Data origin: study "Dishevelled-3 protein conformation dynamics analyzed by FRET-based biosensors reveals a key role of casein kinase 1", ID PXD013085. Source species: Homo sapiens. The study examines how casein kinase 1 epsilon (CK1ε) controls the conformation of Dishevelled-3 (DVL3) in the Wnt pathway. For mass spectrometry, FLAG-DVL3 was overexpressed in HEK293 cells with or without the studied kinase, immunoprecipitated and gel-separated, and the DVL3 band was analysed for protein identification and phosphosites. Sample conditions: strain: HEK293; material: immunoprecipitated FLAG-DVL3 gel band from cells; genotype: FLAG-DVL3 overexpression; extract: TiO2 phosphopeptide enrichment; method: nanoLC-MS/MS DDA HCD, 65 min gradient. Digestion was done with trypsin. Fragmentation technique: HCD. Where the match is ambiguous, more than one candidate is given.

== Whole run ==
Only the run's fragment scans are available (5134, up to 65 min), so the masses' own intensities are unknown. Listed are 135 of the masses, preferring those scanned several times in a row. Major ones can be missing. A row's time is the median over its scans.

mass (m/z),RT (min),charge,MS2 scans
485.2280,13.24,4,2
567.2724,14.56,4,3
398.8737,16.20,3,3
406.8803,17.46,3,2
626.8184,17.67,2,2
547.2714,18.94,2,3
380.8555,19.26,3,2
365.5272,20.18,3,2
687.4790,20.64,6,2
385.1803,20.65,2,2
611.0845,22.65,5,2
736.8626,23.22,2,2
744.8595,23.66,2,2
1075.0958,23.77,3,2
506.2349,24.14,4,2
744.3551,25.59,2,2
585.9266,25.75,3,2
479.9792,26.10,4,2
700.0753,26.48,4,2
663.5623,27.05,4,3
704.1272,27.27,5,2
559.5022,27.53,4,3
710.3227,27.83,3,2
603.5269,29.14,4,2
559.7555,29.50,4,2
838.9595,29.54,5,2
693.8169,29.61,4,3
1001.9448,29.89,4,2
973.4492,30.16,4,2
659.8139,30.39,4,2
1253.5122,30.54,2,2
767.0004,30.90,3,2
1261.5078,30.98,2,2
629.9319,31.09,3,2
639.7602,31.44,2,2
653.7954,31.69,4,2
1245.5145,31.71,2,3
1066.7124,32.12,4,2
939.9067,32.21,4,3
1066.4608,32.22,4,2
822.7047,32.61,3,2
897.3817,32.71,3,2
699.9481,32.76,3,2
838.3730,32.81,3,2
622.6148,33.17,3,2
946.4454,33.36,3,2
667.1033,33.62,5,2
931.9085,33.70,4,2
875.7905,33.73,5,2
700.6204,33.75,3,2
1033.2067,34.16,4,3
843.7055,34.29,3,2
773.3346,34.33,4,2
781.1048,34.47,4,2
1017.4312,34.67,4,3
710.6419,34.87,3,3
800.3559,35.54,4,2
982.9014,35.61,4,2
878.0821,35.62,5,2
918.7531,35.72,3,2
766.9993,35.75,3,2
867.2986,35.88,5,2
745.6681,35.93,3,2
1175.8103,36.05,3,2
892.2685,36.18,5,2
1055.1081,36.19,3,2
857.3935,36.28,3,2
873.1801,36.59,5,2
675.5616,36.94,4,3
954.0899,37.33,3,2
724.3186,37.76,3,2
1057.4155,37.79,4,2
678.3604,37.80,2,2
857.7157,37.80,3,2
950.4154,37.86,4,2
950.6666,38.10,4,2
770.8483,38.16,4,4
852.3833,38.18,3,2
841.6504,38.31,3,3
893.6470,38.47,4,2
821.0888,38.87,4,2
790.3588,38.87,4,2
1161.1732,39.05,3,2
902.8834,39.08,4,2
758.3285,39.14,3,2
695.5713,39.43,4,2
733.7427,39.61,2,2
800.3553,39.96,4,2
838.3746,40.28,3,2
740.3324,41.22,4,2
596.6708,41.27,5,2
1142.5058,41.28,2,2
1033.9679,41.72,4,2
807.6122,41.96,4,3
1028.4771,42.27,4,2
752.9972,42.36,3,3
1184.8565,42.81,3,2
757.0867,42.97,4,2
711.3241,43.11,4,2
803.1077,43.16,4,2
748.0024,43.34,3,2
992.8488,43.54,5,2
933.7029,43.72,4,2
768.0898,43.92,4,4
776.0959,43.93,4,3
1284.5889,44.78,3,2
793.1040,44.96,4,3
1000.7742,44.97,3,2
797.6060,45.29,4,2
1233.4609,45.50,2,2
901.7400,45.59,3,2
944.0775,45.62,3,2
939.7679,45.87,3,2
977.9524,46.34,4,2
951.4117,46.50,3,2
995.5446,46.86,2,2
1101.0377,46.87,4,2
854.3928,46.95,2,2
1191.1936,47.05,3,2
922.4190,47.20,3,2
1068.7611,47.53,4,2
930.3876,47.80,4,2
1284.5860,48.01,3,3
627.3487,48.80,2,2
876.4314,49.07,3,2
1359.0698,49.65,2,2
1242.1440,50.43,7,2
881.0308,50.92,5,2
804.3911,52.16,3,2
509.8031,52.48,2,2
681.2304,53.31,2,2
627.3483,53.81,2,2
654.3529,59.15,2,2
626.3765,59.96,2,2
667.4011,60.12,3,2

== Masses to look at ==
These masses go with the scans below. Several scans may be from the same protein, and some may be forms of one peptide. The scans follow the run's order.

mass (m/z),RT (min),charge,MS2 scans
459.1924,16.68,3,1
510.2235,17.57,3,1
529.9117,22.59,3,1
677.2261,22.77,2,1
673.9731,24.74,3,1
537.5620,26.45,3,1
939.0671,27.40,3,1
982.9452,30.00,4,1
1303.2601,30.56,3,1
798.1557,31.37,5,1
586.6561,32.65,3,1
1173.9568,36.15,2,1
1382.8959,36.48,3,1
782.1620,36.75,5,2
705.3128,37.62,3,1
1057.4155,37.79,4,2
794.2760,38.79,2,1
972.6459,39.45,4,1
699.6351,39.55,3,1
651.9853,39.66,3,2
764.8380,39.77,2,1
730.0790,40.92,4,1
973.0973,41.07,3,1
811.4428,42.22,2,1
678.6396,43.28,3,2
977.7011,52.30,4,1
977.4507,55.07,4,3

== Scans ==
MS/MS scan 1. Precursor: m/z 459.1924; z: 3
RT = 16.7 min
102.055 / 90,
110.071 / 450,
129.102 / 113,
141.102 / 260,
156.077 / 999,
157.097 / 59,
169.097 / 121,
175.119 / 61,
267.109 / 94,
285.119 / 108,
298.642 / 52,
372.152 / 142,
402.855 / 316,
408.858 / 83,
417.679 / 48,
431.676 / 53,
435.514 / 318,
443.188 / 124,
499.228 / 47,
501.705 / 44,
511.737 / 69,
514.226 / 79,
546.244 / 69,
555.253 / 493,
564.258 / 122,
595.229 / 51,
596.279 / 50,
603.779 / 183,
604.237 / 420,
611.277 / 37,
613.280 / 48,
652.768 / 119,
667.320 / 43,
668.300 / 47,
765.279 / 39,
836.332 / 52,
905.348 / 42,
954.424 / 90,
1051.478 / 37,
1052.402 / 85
Fragment assignments: 156.077: y1, 285.119: y2, 372.152: y3, 443.188: y4, 514.226: y5, 611.277: y6, 668.300: y7, 604.237: y11^2, 652.768: y12^2, 435.514: y12^3, 169.097: b2, 431.676: b8^2, 267.109: y2-H2O, 511.737: y10-H3PO4^2, 555.253: y11-H3PO4^2, 603.779: y12-H3PO4^2, 667.320: b7-H3PO4, 141.102: a2, 102.055: Imm-E, 110.071: Imm-H
Top candidate: APSERS[Phospho]GPAASEH (0.90); alternatively APS[Phospho]ERSGPAASEH (0.05)

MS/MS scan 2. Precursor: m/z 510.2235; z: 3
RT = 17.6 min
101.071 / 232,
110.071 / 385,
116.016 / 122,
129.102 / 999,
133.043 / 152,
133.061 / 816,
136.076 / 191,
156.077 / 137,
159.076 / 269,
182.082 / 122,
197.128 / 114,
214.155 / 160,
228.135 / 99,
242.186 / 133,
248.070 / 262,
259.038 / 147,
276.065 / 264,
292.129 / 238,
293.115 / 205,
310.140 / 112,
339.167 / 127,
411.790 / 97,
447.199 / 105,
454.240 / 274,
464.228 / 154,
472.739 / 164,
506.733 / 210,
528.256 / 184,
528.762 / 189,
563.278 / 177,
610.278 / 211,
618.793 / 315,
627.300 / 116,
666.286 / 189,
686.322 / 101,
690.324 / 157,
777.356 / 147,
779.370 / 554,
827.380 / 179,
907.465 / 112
Fragment assignments: 182.082: y1, 310.140: y2, 447.199: y3, 690.324: y5, 827.380: y6, 506.733: y8^2, 563.278: y9^2, 627.300: y10^2, 276.065: b2, 292.129: y2-H2O, 293.115: y2-NH3, 618.793: y10-NH3^2, 248.070: a2, 101.071: Imm-Q, 110.071: Imm-H, 133.043: Imm-C(cam), 136.076: Imm-Y
Top candidate: DC[Carbamidomethyl]QLNAHKDHQY (0.99)

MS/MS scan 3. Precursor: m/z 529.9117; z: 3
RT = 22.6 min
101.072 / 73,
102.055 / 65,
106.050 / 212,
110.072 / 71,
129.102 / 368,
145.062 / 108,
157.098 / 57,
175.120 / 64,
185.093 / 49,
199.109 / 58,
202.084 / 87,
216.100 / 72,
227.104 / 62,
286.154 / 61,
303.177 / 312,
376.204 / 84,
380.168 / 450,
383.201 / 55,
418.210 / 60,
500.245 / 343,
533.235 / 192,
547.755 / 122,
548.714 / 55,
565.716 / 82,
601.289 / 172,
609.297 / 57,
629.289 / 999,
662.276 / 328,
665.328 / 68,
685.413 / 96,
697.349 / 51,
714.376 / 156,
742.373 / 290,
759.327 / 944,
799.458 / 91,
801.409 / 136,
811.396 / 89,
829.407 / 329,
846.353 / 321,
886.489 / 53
Fragment assignments: 175.120: y1, 303.177: y2, 418.210: y3, 533.235: y4, 662.276: y5, 759.327: y6, 380.168: y6^2, 846.353: y7, 286.154: b2, 500.245: b4, 629.289: b5, 742.373: b6, 829.407: b7, 811.396: b7-H2O, 714.376: a6, 801.409: a7, 157.098: int(SP-CO), 185.093: int(SP), 199.109: int(PE-CO), 227.104: int(PE), 101.072: Imm-Q, 102.055: Imm-E
Top candidate: REVDEISPEDDQR (0.99)

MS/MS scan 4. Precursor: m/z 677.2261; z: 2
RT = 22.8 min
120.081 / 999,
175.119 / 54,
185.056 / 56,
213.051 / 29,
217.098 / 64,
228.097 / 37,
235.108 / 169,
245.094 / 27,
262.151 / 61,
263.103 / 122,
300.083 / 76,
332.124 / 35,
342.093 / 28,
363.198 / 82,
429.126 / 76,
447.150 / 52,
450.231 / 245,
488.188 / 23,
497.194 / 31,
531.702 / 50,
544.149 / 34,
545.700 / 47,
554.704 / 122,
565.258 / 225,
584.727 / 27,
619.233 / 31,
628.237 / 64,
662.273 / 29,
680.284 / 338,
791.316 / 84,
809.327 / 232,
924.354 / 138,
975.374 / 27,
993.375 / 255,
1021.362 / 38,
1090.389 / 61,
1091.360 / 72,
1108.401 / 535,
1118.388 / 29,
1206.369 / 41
Fragment assignments: 175.119: y1, 262.151: y2, 363.198: y3, 450.231: y4, 565.258: y5, 680.284: y6, 809.327: y7, 924.354: y8, 1091.360: y9, 1206.369: y10, 263.103: b2, 662.273: y6-H2O, 791.316: y7-H2O, 993.375: y9-H3PO4, 497.194: y9-H3PO4^2, 1108.401: y10-H3PO4, 554.704: y10-H3PO4^2, 245.094: b2-H2O, 332.124: b3-H3PO4, 447.150: b4-H3PO4, 235.108: a2, 628.237: p-H3PO4^2, 120.081: Imm-F
Top candidate: FDS[Phospho]DEDDSTSR (0.99)

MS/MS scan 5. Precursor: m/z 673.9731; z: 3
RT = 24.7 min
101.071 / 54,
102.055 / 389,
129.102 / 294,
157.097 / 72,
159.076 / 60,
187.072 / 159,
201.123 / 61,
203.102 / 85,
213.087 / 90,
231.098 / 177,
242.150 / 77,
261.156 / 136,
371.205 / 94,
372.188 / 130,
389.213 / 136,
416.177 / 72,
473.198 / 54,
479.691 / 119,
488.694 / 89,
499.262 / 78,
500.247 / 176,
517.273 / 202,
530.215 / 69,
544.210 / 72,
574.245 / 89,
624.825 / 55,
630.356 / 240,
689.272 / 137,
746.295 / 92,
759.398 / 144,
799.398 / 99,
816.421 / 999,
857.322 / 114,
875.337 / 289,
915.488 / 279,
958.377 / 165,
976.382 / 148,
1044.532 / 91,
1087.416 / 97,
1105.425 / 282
Fragment assignments: 261.156: y2, 389.213: y3, 517.273: y4, 630.356: y5, 759.398: y6, 816.421: y7, 915.488: y8, 1044.532: y9, 416.177: b4, 473.198: b5, 574.245: b6, 689.272: b7, 746.295: b8, 875.337: b9, 976.382: b10, 488.694: b10^2, 1105.425: b11, 129.102: y1-H2O, 371.205: y3-H2O, 372.188: y3-NH3, 499.262: y4-H2O, 500.247: y4-NH3, 799.398: y7-NH3, 857.322: b9-H2O, 958.377: b10-H2O, 479.691: b10-H2O^2, 1087.416: b11-H2O, 544.210: b11-H2O^2, 157.097: int(VG), 159.076: int(GT), 187.072: int(GE), 203.102: int(ET-CO), 213.087: int(ET-H2O), 231.098: int(ET), 242.150: int(IQ), 101.071: Imm-Q, 102.055: Imm-E
Top candidate: DGKDGTDGETEVGEIQQNK (0.99)

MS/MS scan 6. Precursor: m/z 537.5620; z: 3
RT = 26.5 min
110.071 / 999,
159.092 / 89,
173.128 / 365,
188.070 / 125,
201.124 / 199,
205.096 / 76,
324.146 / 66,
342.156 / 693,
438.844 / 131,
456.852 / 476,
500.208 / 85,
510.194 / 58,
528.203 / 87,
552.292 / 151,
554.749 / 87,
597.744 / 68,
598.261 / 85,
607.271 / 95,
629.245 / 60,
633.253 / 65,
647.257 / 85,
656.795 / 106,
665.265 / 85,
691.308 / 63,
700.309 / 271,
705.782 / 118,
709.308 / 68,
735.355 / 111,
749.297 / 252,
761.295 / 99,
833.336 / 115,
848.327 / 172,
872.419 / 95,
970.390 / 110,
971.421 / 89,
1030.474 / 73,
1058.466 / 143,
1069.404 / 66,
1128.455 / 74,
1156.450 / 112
Fragment assignments: 205.096: y1, 342.156: y2, 552.292: y4, 833.336: y7, 970.390: y8, 597.744: y10^2, 705.782: y12^2, 749.297: y13^2, 201.124: b2, 1156.450: b11, 324.146: y2-H2O, 735.355: y7-H3PO4, 872.419: y8-H3PO4, 656.795: y12-H3PO4^2, 700.309: y13-H3PO4^2, 1058.466: b11-H3PO4, 173.128: a2, 110.071: Imm-H, 159.092: Imm-W
Top candidate: LSSESHHGGS[Phospho]PIHW (0.99)

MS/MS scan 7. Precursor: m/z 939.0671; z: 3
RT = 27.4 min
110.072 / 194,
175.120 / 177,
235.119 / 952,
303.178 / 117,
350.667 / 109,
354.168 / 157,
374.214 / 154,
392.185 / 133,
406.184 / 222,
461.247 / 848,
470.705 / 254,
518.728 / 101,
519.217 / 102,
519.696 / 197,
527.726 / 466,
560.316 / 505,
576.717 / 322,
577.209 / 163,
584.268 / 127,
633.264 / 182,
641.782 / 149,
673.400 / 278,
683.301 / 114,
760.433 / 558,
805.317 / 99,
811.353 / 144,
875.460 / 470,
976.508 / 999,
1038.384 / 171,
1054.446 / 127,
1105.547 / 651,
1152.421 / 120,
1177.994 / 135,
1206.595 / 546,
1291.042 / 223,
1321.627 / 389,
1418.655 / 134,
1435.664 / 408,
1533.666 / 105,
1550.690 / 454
Fragment assignments: 175.120: y1, 303.178: y2, 374.214: y3, 461.247: y4, 560.316: y5, 673.400: y6, 760.433: y7, 875.460: y8, 976.508: y9, 1105.547: y10, 1206.595: y11, 1321.627: y12, 1435.664: y13, 1550.690: y14, 1291.042: y24^2, 235.119: b2, 1038.384: b10, 519.696: b10^2, 1152.421: b11, 576.717: b11^2, 633.264: b12^2, 805.317: b15^2, 1177.994: b22^2, 1418.655: y13-NH3, 1533.666: y14-NH3, 354.168: b3-H2O, 683.301: b8-H3PO4, 811.353: b9-H3PO4, 406.184: b9-H3PO4^2, 470.705: b10-H3PO4^2, 1054.446: b11-H3PO4, 527.726: b11-H3PO4^2, 584.268: b12-H3PO4^2, 641.782: b13-H3PO4^2, 110.072: Imm-H
Top candidate: HPHAGGGS[Phospho]QENLDNDTETDSLVSAQR (0.99)

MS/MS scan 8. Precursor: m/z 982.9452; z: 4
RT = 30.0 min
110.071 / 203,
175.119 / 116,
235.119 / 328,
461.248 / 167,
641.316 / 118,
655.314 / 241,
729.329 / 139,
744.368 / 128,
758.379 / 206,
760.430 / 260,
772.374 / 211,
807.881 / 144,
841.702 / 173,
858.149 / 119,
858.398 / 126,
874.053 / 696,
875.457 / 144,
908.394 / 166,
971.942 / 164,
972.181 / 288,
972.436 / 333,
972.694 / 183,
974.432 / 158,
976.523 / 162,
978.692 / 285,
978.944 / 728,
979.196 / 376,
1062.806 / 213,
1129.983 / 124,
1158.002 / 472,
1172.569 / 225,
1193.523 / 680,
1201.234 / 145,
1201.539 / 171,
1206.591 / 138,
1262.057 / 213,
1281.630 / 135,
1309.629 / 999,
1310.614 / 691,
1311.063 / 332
Fragment assignments: 175.119: y1, 461.248: y4, 760.430: y7, 875.457: y8, 1206.591: y11, 1158.002: y22^2, 1193.523: y23^2, 1262.057: y24^2, 841.702: y24^3, 874.053: y25^3, 744.368: b8, 1172.569: b12, 1309.629: b13, 655.314: b13^2, 772.374: b15^2, 807.881: b16^2, 908.394: b27^3, 1281.630: a13, 978.692: p-NH3^4, 235.119: int(HP), 110.071: Imm-H, 978.944: p-NH3^4 13C, 979.196: p-NH3^4 13C2
Top candidate: TGGIGDSRPPSFHPHAGGGSQENLDNDTETDSLVSAQR plus a sodium ion in place of a proton (+21.982 Da), site not determined (0.40)

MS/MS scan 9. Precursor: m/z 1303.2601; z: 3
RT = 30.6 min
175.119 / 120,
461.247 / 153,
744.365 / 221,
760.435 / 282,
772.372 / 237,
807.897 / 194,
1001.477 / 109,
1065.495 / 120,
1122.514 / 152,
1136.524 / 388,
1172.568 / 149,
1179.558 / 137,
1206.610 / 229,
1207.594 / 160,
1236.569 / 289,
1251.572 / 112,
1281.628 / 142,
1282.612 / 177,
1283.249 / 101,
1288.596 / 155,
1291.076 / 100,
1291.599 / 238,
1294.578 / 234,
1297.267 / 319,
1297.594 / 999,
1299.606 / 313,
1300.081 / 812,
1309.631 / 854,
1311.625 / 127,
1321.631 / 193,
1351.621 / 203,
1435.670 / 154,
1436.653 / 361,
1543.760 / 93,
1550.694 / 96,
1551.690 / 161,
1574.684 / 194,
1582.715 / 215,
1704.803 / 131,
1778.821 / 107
Compared with scan 7, the neutral mass is about 1092.58 Da heavier. Recurring here: scan 7's y1, y4, y7, y11 and y12.
Fragment assignments: 175.119: y1, 461.247: y4, 760.435: y7, 1206.610: y11, 1321.631: y12, 1436.653: y13, 1551.690: y14, 1778.821: y16, 1251.572: y24^2, 1300.081: y25^2, 1582.715: y30^2, 744.365: b8, 1172.568: b12, 1309.631: b13, 1543.760: b15, 772.372: b15^2, 807.897: b16^2, 1065.495: b22^2, 1122.514: b23^2, 1236.569: b25^2, 1574.684: b31^2, 1291.076: y25-H2O^2, 1297.267: p-H2O^3, 1297.594: p-NH3^3
Top candidate: TGGIGDSRPPSFHPHAGGGSQENLDN[Deamidated]DTETDSLVSAQR (0.80)

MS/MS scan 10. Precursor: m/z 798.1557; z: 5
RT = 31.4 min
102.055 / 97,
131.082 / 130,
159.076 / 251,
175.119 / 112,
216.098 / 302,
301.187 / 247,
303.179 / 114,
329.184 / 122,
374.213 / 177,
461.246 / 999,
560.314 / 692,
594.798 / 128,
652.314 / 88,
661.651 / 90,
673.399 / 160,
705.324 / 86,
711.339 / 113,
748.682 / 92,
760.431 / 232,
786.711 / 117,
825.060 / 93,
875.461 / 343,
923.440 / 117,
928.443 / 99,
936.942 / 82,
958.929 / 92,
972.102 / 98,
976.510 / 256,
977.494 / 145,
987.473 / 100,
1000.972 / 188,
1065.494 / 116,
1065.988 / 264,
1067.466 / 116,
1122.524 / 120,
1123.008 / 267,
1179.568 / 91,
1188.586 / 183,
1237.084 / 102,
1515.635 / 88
Against scan 7, the neutral mass is about 1171.56 Da heavier. Shared peaks include that scan's y2, y3, y4, y5, y6, y7, y8 and y9.
Fragment assignments: 175.119: y1, 303.179: y2, 374.213: y3, 461.246: y4, 560.314: y5, 673.399: y6, 760.431: y7, 875.461: y8, 976.510: y9, 1515.635: y13, 159.076: b2, 216.098: b3, 329.184: b4, 936.942: b20^2, 1000.972: b21^2, 1065.494: b22^2, 1122.524: b23^2, 748.682: b23^3, 1188.586: y11-H3PO4, 594.798: y11-H3PO4^2, 652.314: y12-H3PO4^2, 131.082: a2, 301.187: a4, 102.055: Imm-E, 1065.988: b22^2 13C
Top candidate: TGGIGDSRPPSFHPHAGGGSQENLDNDT[Phospho]ETDSLVSAQR (0.98)

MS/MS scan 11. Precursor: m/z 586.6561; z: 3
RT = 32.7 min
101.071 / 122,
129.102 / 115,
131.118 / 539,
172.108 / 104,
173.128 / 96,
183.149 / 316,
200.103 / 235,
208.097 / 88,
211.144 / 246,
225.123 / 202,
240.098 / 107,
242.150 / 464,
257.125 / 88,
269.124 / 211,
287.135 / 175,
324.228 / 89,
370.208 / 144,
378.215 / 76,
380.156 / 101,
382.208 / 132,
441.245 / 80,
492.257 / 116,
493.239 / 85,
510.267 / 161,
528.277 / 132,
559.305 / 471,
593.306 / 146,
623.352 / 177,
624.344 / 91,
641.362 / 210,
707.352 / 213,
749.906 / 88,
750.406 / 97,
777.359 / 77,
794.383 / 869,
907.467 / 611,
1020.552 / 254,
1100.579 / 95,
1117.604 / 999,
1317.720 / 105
Fragment assignments: 378.215: y3, 492.257: y4, 593.306: y5, 707.352: y6, 794.383: y7, 907.467: y8, 1020.552: y9, 1117.604: y10, 559.305: y10^2, 1317.720: y12, 242.150: b2, 370.208: b3, 441.245: b4, 528.277: b5, 641.362: b6, 129.102: y1-H2O, 777.359: y7-NH3, 1100.579: y10-NH3, 749.906: y14-H2O^2, 225.123: b2-NH3, 510.267: b5-H2O, 623.352: b6-H2O, 172.108: int(QA-CO), 183.149: int(LP-CO), 200.103: int(QA), 211.144: int(LP), 257.125: int(QQ), 269.124: int(QAS-H2O), 287.135: int(QAS), 324.228: int(LPL), 101.071: Imm-Q, 750.406: y14-H2O^2 13C
Top candidate: LQQASLPLLSNTNCKK (0.99)

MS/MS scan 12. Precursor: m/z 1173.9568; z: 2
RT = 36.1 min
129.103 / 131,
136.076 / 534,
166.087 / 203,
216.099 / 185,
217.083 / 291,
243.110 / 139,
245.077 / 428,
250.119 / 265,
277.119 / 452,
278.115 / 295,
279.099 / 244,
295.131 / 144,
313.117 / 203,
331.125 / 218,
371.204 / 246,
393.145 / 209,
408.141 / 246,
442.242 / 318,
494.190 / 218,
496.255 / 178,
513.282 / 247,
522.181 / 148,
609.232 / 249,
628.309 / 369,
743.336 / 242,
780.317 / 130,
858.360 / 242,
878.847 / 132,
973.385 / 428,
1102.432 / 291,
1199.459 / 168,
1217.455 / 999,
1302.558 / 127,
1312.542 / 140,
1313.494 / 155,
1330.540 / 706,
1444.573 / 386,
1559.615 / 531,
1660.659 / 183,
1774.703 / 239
Fragment assignments: 166.087: y1, 295.131: y2, 371.204: b3, 442.242: b4, 513.282: b5, 628.309: b6, 743.336: b7, 858.360: b8, 973.385: b9, 1102.432: b10, 1217.455: b11, 609.232: b11^2, 1330.540: b12, 1444.573: b13, 1559.615: b14, 780.317: b14^2, 1660.659: b15, 1774.703: b16, 277.119: y2-H2O, 496.255: b5-NH3, 1199.459: b11-H2O, 1312.542: b12-H2O, 878.847: b16-H2O^2, 216.099: int(TN), 217.083: int(DT), 243.110: int(NQ), 245.077: int(DE), 250.119: int(NY-CO), 278.115: int(NY), 279.099: int(YD), 313.117: int(NDT-H2O), 331.125: int(NDT), 408.141: int(YDE), 494.190: int(DTNY), 522.181: int(NYDE), 136.076: Imm-Y
Top candidate: KNQAADDDDEDLNDTNYDEF (0.99)

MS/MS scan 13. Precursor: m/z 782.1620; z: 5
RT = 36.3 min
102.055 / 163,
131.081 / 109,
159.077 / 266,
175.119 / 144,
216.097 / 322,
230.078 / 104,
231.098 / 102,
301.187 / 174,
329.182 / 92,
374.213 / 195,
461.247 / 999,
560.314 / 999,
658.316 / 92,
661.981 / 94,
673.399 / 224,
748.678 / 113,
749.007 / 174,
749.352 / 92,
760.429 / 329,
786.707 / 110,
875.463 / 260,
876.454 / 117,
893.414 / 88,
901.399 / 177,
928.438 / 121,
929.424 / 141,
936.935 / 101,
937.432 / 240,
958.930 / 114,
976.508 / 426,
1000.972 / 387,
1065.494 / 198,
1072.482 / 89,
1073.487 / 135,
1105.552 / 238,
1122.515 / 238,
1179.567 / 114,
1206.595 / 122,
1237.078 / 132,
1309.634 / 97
Compared with scan 10, the neutral mass is about 79.97 Da lighter. Recurring here: that scan's y1, y3, y4, y5, y6, y7, y8 and y9.
Fragment assignments: 175.119: y1, 374.213: y3, 461.247: y4, 560.314: y5, 673.399: y6, 760.429: y7, 875.463: y8, 976.508: y9, 1105.552: y10, 1206.595: y11, 159.077: b2, 216.097: b3, 329.182: b4, 1309.634: b13, 893.414: b19^2, 936.935: b20^2, 1000.972: b21^2, 1065.494: b22^2, 1122.515: b23^2, 748.678: b23^3, 928.438: b20-NH3^2, 131.081: a2, 301.187: a4, 230.078: int(DN), 231.098: int(TE), 102.055: Imm-E, 749.007: b23^3 13C
Top candidate: TGGIGDSRPPSFHPHAGGGSQENLDNDTETDSLVSAQR (0.99)

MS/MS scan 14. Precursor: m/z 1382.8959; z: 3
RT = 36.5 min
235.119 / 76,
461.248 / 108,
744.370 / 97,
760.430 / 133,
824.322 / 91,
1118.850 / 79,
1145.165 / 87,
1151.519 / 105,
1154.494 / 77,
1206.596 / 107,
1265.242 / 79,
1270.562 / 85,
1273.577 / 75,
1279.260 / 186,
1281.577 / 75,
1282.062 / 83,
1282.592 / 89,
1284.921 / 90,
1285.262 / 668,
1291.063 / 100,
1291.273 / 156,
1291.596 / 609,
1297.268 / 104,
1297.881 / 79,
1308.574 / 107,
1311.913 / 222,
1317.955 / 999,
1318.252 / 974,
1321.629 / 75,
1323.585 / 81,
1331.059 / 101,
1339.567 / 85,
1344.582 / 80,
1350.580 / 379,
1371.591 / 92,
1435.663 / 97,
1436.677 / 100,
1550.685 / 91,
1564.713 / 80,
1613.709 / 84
Fragment assignments: 461.248: y4, 760.430: y7, 1206.596: y11, 1321.629: y12, 1435.663: y13, 1550.685: y14, 1291.063: y24^2, 1339.567: y25^2, 824.322: b8, 1331.059: y25-NH3^2, 1371.591: b13-H3PO4, 1436.677: y13 13C
Top candidate: T[Phospho]GGIGDSRPPS[Phospho]FHPHAGGGS[Phospho]QENLDNDTETDSLVSAQR (0.25); alternatively T[Phospho]GGIGDS[Phospho]RPPSFHPHAGGGS[Phospho]QENLDNDTETDSLVSAQR (0.15); alternatively TGGIGDS[Phospho]RPPS[Phospho]FHPHAGGGS[Phospho]QENLDNDTETDSLVSAQR (0.10)

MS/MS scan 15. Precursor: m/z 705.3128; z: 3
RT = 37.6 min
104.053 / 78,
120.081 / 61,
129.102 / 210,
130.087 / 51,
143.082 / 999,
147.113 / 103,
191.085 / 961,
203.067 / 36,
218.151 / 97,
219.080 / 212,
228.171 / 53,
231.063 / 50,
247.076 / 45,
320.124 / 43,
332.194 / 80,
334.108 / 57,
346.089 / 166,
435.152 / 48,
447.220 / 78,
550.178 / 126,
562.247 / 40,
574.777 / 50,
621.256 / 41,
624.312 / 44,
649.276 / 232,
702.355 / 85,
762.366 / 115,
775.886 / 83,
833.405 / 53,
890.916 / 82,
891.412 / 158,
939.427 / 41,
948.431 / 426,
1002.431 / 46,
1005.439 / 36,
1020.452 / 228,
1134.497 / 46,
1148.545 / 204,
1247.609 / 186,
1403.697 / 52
Fragment assignments: 147.113: y1, 218.151: y2, 332.194: y3, 447.220: y4, 562.247: y5, 649.276: y6, 762.366: y7, 891.412: y8, 1020.452: y9, 1148.545: y10, 574.777: y10^2, 1247.609: y11, 624.312: y11^2, 1403.697: y13, 702.355: y13^2, 775.886: y14^2, 833.405: y15^2, 890.916: y16^2, 948.431: y17^2, 219.080: b2, 334.108: b3, 129.102: y1-H2O, 130.087: y1-NH3, 1002.431: y9-H2O, 939.427: y17-H2O^2, 1005.439: y18-NH3^2, 191.085: a2, 203.067: int(SD), 228.171: int(VK), 231.063: int(DD), 247.076: int(MD), 320.124: int(DFG), 346.089: int(DDD), 435.152: int(DDFG), 104.053: Imm-M, 120.081: Imm-F
Top candidate: SMDDDFGVVKEEISDDNAK (0.99)

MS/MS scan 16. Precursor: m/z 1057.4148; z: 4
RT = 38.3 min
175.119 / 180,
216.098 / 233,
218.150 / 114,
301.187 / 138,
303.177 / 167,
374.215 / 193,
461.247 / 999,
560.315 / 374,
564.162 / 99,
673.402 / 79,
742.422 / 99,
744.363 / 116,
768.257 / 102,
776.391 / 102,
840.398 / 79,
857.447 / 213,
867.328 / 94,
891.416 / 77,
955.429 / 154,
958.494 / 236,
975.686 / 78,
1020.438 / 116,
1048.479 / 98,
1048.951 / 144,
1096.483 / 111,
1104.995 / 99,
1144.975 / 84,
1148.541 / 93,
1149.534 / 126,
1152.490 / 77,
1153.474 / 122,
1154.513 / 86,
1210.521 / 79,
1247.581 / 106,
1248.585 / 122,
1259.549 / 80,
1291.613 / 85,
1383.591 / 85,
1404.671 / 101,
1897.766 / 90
Relative to scan 10, the neutral mass is about 239.89 Da heavier. Recurring here: that scan's b3, y1, y2, y3, y4, y5 and y6.
Fragment assignments: 175.119: y1, 303.177: y2, 374.215: y3, 461.247: y4, 560.315: y5, 673.402: y6, 840.398: y7, 955.429: y8, 216.098: b3, 744.363: b8, 742.422: y7-H3PO4, 857.447: y8-H3PO4, 958.494: y9-H3PO4, 1383.591: y12-H3PO4, 1048.951: y18-H3PO4^2, 1291.613: b13-H3PO4
Top candidate: TGGIGDSRPPS[Phospho]FHPHAGGGS[Phospho]QENLDNDT[Phospho]ETDS[Phospho]LVSAQR (0.70); alternatively TGGIGDS[Phospho]RPPSFHPHAGGGS[Phospho]QENLDNDT[Phospho]ETDS[Phospho]LVSAQR (0.05)

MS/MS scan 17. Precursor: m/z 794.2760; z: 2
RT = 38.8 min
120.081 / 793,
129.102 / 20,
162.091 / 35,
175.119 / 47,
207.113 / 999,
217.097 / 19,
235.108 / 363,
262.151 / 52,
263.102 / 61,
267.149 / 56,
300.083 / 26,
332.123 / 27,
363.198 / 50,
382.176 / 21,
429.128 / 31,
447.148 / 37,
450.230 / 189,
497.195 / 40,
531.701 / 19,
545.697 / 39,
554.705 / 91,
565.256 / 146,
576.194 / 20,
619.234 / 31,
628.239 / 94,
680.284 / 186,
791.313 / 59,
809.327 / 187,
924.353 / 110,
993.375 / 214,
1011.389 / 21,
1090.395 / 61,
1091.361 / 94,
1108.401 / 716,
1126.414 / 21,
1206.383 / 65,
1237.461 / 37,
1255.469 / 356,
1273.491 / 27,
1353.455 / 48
Compared with scan 4, the neutral mass is about 234.10 Da heavier. The peaks in common include scan 4's y3, y4, y5, y6, y7, y8, y9 and y10.
Fragment assignments: 175.119: y1, 262.151: y2, 363.198: y3, 450.230: y4, 565.256: y5, 680.284: y6, 809.327: y7, 924.353: y8, 1091.361: y9, 1206.383: y10, 1353.455: y11, 235.108: b2, 382.176: b3, 791.313: y7-H2O, 993.375: y9-H3PO4, 1108.401: y10-H3PO4, 554.705: y10-H3PO4^2, 1255.469: y11-H3PO4, 628.239: y11-H3PO4^2, 217.097: b2-H2O, 207.113: a2, 263.102: int(FD), 120.081: Imm-F
Top candidate: SFFDS[Phospho]DEDDSTSR (0.99)

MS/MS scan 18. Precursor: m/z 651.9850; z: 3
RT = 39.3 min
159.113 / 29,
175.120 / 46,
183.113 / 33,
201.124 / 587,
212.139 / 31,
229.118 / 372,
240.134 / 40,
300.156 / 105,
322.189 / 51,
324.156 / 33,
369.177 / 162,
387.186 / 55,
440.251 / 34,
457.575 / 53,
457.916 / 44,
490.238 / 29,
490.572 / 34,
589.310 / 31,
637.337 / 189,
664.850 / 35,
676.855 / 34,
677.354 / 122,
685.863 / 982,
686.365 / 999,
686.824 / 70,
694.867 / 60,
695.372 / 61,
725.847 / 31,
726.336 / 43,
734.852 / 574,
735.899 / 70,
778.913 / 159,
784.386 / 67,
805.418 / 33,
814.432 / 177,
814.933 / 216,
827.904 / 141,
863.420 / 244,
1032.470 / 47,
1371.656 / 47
Fragment assignments: 175.120: y1, 322.189: y2, 1032.470: y8, 1371.656: y11, 734.852: y12^2, 784.386: y13^2, 827.904: y14^2, 863.420: y15^2, 229.118: b2, 300.156: b3, 387.186: b4, 637.337: y11-H3PO4^2, 685.863: y12-H3PO4^2, 725.847: y12-H2O^2, 726.336: y12-NH3^2, 778.913: y14-H3PO4^2, 814.432: y15-H3PO4^2, 369.177: b4-H2O, 201.124: a2, 324.156: int(PPE), 686.365: y12-H3PO4^2 13C, 814.933: y15-H3PO4^2 13C
Top candidate: DLASVPPELTASRQS[Phospho]FR (0.45); alternatively DLASVPPELTAS[Phospho]RQSFR (0.35); alternatively DLASVPPELT[Phospho]ASRQSFR (0.15)

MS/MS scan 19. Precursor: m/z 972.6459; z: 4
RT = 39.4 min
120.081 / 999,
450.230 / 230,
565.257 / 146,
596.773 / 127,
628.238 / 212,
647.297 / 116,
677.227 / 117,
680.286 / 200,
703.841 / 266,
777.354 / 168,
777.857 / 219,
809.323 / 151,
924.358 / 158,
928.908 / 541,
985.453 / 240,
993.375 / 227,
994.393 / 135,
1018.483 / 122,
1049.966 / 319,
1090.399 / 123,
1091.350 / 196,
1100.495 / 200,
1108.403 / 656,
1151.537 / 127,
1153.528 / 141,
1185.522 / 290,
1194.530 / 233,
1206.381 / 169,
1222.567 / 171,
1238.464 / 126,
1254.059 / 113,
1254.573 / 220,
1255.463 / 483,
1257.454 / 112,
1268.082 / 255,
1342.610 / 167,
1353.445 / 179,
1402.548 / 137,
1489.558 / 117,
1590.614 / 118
Against scan 17, the neutral mass is about 2300.02 Da heavier. Recurring here: scan 17's y4, y5, y6, y7, y8, y9, y10 and y11.
Fragment assignments: 450.230: y4, 565.257: y5, 680.286: y6, 809.323: y7, 924.358: y8, 1091.350: y9, 1206.381: y10, 1353.445: y11, 677.227: y11^2, 1018.483: b9, 596.773: b11^2, 647.297: b12^2, 703.841: b13^2, 777.354: b14^2, 928.908: b17^2, 985.453: b18^2, 1049.966: b19^2, 1100.495: b20^2, 1194.530: b22^2, 1268.082: b23^2, 993.375: y9-H3PO4, 1108.403: y10-H3PO4, 1255.463: y11-H3PO4, 628.238: y11-H3PO4^2, 1402.548: y12-H3PO4, 1489.558: y13-H3PO4, 1590.614: y14-H3PO4, 1185.522: b22-H2O^2, 120.081: Imm-F, 777.857: b14^2 13C
Top candidate: RREPGGYDSSSTLM[Oxidation]SSELETTSFFDS[Phospho]DEDDSTSR (0.99)

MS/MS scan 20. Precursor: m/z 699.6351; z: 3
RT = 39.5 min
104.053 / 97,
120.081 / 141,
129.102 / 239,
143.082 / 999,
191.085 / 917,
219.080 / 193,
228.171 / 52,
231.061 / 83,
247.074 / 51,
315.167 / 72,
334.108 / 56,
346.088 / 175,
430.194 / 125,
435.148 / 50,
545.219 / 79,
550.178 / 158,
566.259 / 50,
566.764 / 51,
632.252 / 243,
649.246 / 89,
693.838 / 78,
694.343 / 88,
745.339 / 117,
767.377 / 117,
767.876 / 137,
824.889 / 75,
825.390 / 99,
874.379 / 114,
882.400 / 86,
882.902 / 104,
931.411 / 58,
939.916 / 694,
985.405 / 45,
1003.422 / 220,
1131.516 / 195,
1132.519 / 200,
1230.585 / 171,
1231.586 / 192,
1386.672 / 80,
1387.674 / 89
Compared with scan 15, the neutral mass is about 17.03 Da lighter. Recurring here: scan 15's b2 and b3. Moved by the same mass: scan 15's y3 to 315.167, y4 to 430.194, y5 to 545.219, y6 to 632.252, y7 to 745.339.
Fragment assignments: 315.167: y3, 430.194: y4, 545.219: y5, 632.252: y6, 745.339: y7, 874.379: y8, 1003.422: y9, 1131.516: y10, 566.259: y10^2, 1230.585: y11, 1386.672: y13, 693.838: y13^2, 767.377: y14^2, 824.889: y15^2, 882.400: y16^2, 939.916: y17^2, 219.080: b2, 334.108: b3, 129.102: y1-H2O, 985.405: y9-H2O, 931.411: y17-NH3^2, 191.085: a2, 228.171: int(VK), 231.061: int(DD), 247.074: int(MD), 346.088: int(DDD), 435.148: int(DDFG), 104.053: Imm-M, 120.081: Imm-F, 566.764: y10^2 13C, 694.343: y13^2 13C, 767.876: y14^2 13C, 825.390: y15^2 13C, 882.902: y16^2 13C, 1132.519: y10 13C, 1231.586: y11 13C, 1387.674: y13 13C
Top candidate: SMDDDFGVVKEEISDDN[Ammonia-loss]AK (0.75)

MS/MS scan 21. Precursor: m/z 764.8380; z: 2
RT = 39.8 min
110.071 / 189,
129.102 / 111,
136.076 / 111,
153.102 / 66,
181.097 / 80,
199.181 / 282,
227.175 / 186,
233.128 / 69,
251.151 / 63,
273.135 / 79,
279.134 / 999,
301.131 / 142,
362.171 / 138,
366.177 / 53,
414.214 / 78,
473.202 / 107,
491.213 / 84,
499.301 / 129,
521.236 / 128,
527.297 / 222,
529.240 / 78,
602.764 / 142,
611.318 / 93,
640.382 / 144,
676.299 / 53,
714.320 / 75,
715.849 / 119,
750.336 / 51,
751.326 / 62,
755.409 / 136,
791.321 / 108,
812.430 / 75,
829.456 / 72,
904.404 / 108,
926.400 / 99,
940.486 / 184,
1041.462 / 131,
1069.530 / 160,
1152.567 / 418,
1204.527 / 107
Fragment assignments: 279.134: y2, 227.175: b2, 527.297: b4, 640.382: b5, 755.409: b6, 812.430: b7, 940.486: b8, 1069.530: b9, 362.171: y3-H3PO4, 491.213: y4-H3PO4, 676.299: y6-H3PO4, 791.321: y7-H3PO4, 904.404: y8-H3PO4, 1041.462: y9-H3PO4, 521.236: y9-H3PO4^2, 1204.527: y10-H3PO4, 602.764: y10-H3PO4^2, 1152.567: b10-H3PO4, 199.181: a2, 499.301: a4, 715.849: p-H3PO4^2, 251.151: int(HL), 273.135: int(YH-CO), 301.131: int(YH), 366.177: int(HLD), 414.214: int(IYH), 529.240: int(YHLD), 110.071: Imm-H, 136.076: Imm-Y
Top candidate: IIYHLDGQET[Phospho]PY (0.99)

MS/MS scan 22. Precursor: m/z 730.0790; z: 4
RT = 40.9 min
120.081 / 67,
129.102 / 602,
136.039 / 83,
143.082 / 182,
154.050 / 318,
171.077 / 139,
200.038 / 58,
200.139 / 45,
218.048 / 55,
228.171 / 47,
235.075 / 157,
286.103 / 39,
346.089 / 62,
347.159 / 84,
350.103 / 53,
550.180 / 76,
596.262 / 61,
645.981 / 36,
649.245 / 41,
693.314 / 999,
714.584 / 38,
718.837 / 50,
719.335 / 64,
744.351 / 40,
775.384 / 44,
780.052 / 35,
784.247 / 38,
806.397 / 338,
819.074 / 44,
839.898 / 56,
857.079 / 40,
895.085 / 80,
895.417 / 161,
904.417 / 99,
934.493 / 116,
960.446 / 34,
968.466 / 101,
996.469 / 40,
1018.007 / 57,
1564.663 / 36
Fragment assignments: 596.262: y5, 693.314: y6, 347.159: y6^2, 806.397: y7, 934.493: y8, 718.837: y13^2, 775.384: y14^2, 839.898: y15^2, 904.417: y16^2, 968.466: y17^2, 645.981: y17^3, 1018.007: y18^2, 780.052: y21^3, 895.085: y24^3, 235.075: b2, 350.103: b3, 784.247: b7, 895.417: y16-H2O^2, 171.077: b2-CH4SO, 286.103: b3-CH4SO, 200.139: int(AK), 228.171: int(VK), 346.089: int(DDD), 120.081: Imm-F, 719.335: y13^2 13C
Top candidate: SM[Oxidation]DDDFGVVKEEISDDNAKLPCFNGR (0.99)

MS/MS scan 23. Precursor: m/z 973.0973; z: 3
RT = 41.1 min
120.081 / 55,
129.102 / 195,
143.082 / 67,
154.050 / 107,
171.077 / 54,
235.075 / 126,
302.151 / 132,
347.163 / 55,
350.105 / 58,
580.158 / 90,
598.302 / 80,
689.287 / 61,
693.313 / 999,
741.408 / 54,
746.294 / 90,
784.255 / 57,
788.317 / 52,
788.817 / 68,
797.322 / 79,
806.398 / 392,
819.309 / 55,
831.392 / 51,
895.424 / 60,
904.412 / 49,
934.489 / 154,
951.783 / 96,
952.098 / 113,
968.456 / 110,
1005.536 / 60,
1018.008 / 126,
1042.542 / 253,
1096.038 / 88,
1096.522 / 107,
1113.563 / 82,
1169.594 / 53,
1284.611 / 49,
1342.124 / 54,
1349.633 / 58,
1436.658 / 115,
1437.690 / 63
The same neutral mass as scan 22, in a different charge state and at about the same time. Recurring here: scan 22's b7, y6, y6^2, y7, y8, y16^2, y17^2 and y18^2.
Fragment assignments: 693.313: y6, 347.163: y6^2, 806.398: y7, 934.489: y8, 1005.536: y9, 1349.633: y12, 1436.658: y13, 904.412: y16^2, 968.456: y17^2, 1018.008: y18^2, 1096.038: y20^2, 1169.594: y21^2, 1284.611: y23^2, 1342.124: y24^2, 235.075: b2, 350.105: b3, 580.158: b5, 784.255: b7, 831.392: y15-NH3^2, 895.424: y16-H2O^2, 171.077: b2-CH4SO, 120.081: Imm-F
Top candidate: SM[Oxidation]DDDFGVVKEEISDDNAKLPCFNGR (0.99)

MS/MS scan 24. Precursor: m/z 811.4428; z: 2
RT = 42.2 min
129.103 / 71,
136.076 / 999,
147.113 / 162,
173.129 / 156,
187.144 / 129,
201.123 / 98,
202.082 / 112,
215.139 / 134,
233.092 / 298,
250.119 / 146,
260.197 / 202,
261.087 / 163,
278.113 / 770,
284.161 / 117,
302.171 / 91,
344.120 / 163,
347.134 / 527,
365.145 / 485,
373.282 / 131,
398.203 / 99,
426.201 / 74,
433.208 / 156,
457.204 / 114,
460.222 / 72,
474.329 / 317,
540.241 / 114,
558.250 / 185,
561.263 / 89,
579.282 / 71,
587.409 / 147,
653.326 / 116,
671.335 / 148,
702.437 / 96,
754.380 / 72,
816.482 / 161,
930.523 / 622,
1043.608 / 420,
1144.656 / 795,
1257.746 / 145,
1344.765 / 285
Fragment assignments: 147.113: y1, 260.197: y2, 373.282: y3, 474.329: y4, 587.409: y5, 702.437: y6, 816.482: y7, 930.523: y8, 1043.608: y9, 1144.656: y10, 1257.746: y11, 1344.765: y12, 278.113: b2, 365.145: b3, 579.282: b5, 129.103: y1-H2O, 261.087: b2-NH3, 347.134: b3-H2O, 460.222: b4-H2O, 561.263: b5-H2O, 250.119: a2, 173.129: int(SL-CO), 187.144: int(LT-CO), 201.123: int(SL), 202.082: int(NS), 215.139: int(LT), 284.161: int(SLT-H2O), 302.171: int(SLT), 344.120: int(NND), 457.204: int(INND), 136.076: Imm-Y
Top candidate: YNSLTINNDITLLK (0.99)

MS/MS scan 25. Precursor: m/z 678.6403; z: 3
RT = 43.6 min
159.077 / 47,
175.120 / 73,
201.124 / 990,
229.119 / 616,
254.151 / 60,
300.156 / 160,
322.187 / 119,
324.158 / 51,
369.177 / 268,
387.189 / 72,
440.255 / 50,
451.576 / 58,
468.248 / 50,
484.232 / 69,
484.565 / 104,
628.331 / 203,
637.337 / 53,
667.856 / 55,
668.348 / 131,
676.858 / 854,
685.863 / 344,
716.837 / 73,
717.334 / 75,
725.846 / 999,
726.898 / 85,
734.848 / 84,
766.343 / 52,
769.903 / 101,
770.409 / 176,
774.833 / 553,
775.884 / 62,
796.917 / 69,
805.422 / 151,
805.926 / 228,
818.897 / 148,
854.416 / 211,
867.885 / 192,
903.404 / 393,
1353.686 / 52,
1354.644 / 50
Fragment assignments: 175.120: y1, 322.187: y2, 774.833: y12^2, 867.885: y14^2, 903.404: y15^2, 229.119: b2, 300.156: b3, 387.189: b4, 725.846: y12-H3PO4^2, 818.897: y14-H3PO4^2, 854.416: y15-H3PO4^2, 369.177: b4-H2O, 468.248: b5-H2O, 201.124: a2, 159.077: int(AS), 324.158: int(PPE)
Top candidate: DLASVPPELTAS[Phospho]RQS[Phospho]FR (0.40); alternatively DLASVPPELT[Phospho]ASRQS[Phospho]FR (0.25); alternatively DLASVPPELT[Phospho]AS[Phospho]RQSFR (0.20)

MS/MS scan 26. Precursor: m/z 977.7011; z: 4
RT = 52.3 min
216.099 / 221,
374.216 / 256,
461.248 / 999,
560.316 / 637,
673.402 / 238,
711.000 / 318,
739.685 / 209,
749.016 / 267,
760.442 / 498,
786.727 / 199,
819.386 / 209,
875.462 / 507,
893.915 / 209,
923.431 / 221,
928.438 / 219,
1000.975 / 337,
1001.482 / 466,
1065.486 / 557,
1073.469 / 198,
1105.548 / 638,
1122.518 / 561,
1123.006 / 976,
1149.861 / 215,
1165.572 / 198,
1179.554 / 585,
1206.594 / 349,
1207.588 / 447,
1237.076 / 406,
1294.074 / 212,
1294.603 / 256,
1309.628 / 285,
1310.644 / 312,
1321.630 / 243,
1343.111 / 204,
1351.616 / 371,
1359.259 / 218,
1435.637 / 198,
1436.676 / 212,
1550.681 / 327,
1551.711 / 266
Fragment assignments: 374.216: y3, 461.248: y4, 560.316: y5, 673.402: y6, 760.442: y7, 875.462: y8, 1105.548: y10, 1206.594: y11, 1321.630: y12, 1550.681: y14, 216.099: b3, 1309.628: b13, 1000.975: b21^2, 1065.486: b22^2, 1122.518: b23^2, 928.438: b20-NH3^2, 1001.482: b21^2 13C, 1207.588: y11 13C
Top candidate: TGGIGDSRPPSFHPHAGGGSQENLDNDTETDSLVSAQR at M+1 (0.85)

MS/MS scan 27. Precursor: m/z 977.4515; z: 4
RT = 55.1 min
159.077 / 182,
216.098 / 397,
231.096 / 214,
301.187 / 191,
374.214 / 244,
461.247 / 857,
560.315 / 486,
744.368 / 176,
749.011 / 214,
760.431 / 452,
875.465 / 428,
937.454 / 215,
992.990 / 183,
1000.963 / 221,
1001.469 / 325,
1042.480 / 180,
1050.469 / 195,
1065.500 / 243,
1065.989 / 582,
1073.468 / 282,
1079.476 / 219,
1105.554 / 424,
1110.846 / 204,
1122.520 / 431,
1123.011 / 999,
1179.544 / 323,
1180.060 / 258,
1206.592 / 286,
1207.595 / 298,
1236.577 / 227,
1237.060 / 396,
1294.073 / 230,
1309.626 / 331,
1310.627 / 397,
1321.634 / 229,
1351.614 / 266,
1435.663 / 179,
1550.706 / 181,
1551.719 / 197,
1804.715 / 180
The same neutral mass as scan 13, at another charge, but 19 min later. Recurring here: that scan's b23^2, y3, y4, y5, y7, y8, y10 and y11.
Fragment assignments: 374.214: y3, 461.247: y4, 560.315: y5, 760.431: y7, 875.465: y8, 1105.554: y10, 1206.592: y11, 1321.634: y12, 1435.663: y13, 1550.706: y14, 159.077: b2, 216.098: b3, 744.368: b8, 1309.626: b13, 1000.963: b21^2, 1065.500: b22^2, 1122.520: b23^2, 1236.577: b25^2, 231.096: int(TE), 1001.469: b21^2 13C, 1207.595: y11 13C, 1310.627: b13 13C, 1551.719: y14 13C
Top candidate: TGGIGDSRPPSFHPHAGGGSQENLDNDTETDSLVSAQR (0.90)

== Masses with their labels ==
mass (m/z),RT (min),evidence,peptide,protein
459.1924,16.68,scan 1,APSERS[Phospho]GPAASEH (site uncertain),DVL3
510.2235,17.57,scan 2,DC[Carbamidomethyl]QLNAHKDHQY,TRIM28
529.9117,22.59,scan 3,REVDEISPEDDQR,RBM15
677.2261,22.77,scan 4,FDS[Phospho]DEDDSTSR,DVL3
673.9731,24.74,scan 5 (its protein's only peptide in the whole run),DGKDGTDGETEVGEIQQNK,ZCCHC8 (rests on one peptide)
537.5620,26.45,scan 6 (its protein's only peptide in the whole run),LSSESHHGGS[Phospho]PIHW,YTHDC1 (rests on one peptide)
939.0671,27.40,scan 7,HPHAGGGS[Phospho]QENLDNDTETDSLVSAQR,DVL3
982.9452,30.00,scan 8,"TGGIGDSRPPSFHPHAGGGSQENLDNDTETDSLVSAQR plus a sodium ion in place of a proton (+21.982 Da), site not determined (only a guess)","DVL3, if the peptide is right"
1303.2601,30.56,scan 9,TGGIGDSRPPSFHPHAGGGSQENLDN[Deamidated]DTETDSLVSAQR (uncertain),"DVL3, if the peptide is right"
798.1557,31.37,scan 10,TGGIGDSRPPSFHPHAGGGSQENLDNDT[Phospho]ETDSLVSAQR,DVL3
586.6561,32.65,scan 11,LQQASLPLLSNTNCKK,"Chymotrypsinogen A (P00766) of Bos taurus, a contaminant"
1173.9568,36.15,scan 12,KNQAADDDDEDLNDTNYDEF,PRPF6
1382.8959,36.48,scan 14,T[Phospho]GGIGDSRPPS[Phospho]FHPHAGGGS[Phospho]QENLDNDTETDSLVSAQR (only a guess),"DVL3, if the peptide is right"
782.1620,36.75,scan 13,TGGIGDSRPPSFHPHAGGGSQENLDNDTETDSLVSAQR,DVL3
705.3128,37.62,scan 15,SMDDDFGVVKEEISDDNAK,DVL3
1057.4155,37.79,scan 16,TGGIGDSRPPS[Phospho]FHPHAGGGS[Phospho]QENLDNDT[Phospho]ETDS[Phospho]LVSAQR (uncertain),"DVL3, if the peptide is right"
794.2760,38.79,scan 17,SFFDS[Phospho]DEDDSTSR,DVL3
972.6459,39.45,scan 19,RREPGGYDSSSTLM[Oxidation]SSELETTSFFDS[Phospho]DEDDSTSR,DVL3
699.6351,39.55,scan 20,SMDDDFGVVKEEISDDN[Ammonia-loss]AK (uncertain),"DVL3, if the peptide is right"
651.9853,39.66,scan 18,DLASVPPELTASRQS[Phospho]FR (site uncertain),DVL3
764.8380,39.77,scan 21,IIYHLDGQET[Phospho]PY,DVL3
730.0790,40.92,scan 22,SM[Oxidation]DDDFGVVKEEISDDNAKLPCFNGR,DVL3
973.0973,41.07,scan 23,SM[Oxidation]DDDFGVVKEEISDDNAKLPCFNGR,DVL3
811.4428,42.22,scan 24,YNSLTINNDITLLK,"Chymotrypsinogen A (P00766) of Bos taurus, a contaminant"
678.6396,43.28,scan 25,DLASVPPELTAS[Phospho]RQS[Phospho]FR (site uncertain),DVL3
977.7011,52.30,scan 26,TGGIGDSRPPSFHPHAGGGSQENLDNDTETDSLVSAQR at M+1,DVL3
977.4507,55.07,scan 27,TGGIGDSRPPSFHPHAGGGSQENLDNDTETDSLVSAQR,DVL3

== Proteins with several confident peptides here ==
- Scans 1, 4, 7, 10, 13, 15, 17, 18, 19, 21, 22, 23, 25, 26 and 27: 10 peptides of Segment polarity protein dishevelled homolog DVL-3 (DVL3, Q92997). These scans cover residues 6-17, 48-73, 106-143, 167-200, 620-632 and 686-702 of its 716 residues. Scans 8, 9, 14, 16 and 20 may belong here too.
- Scans 11 and 24: 2 peptides of Chymotrypsinogen A (P00766, Bos taurus), a common contaminant. These scans cover residues 94-107 and 155-170 of its 245 residues.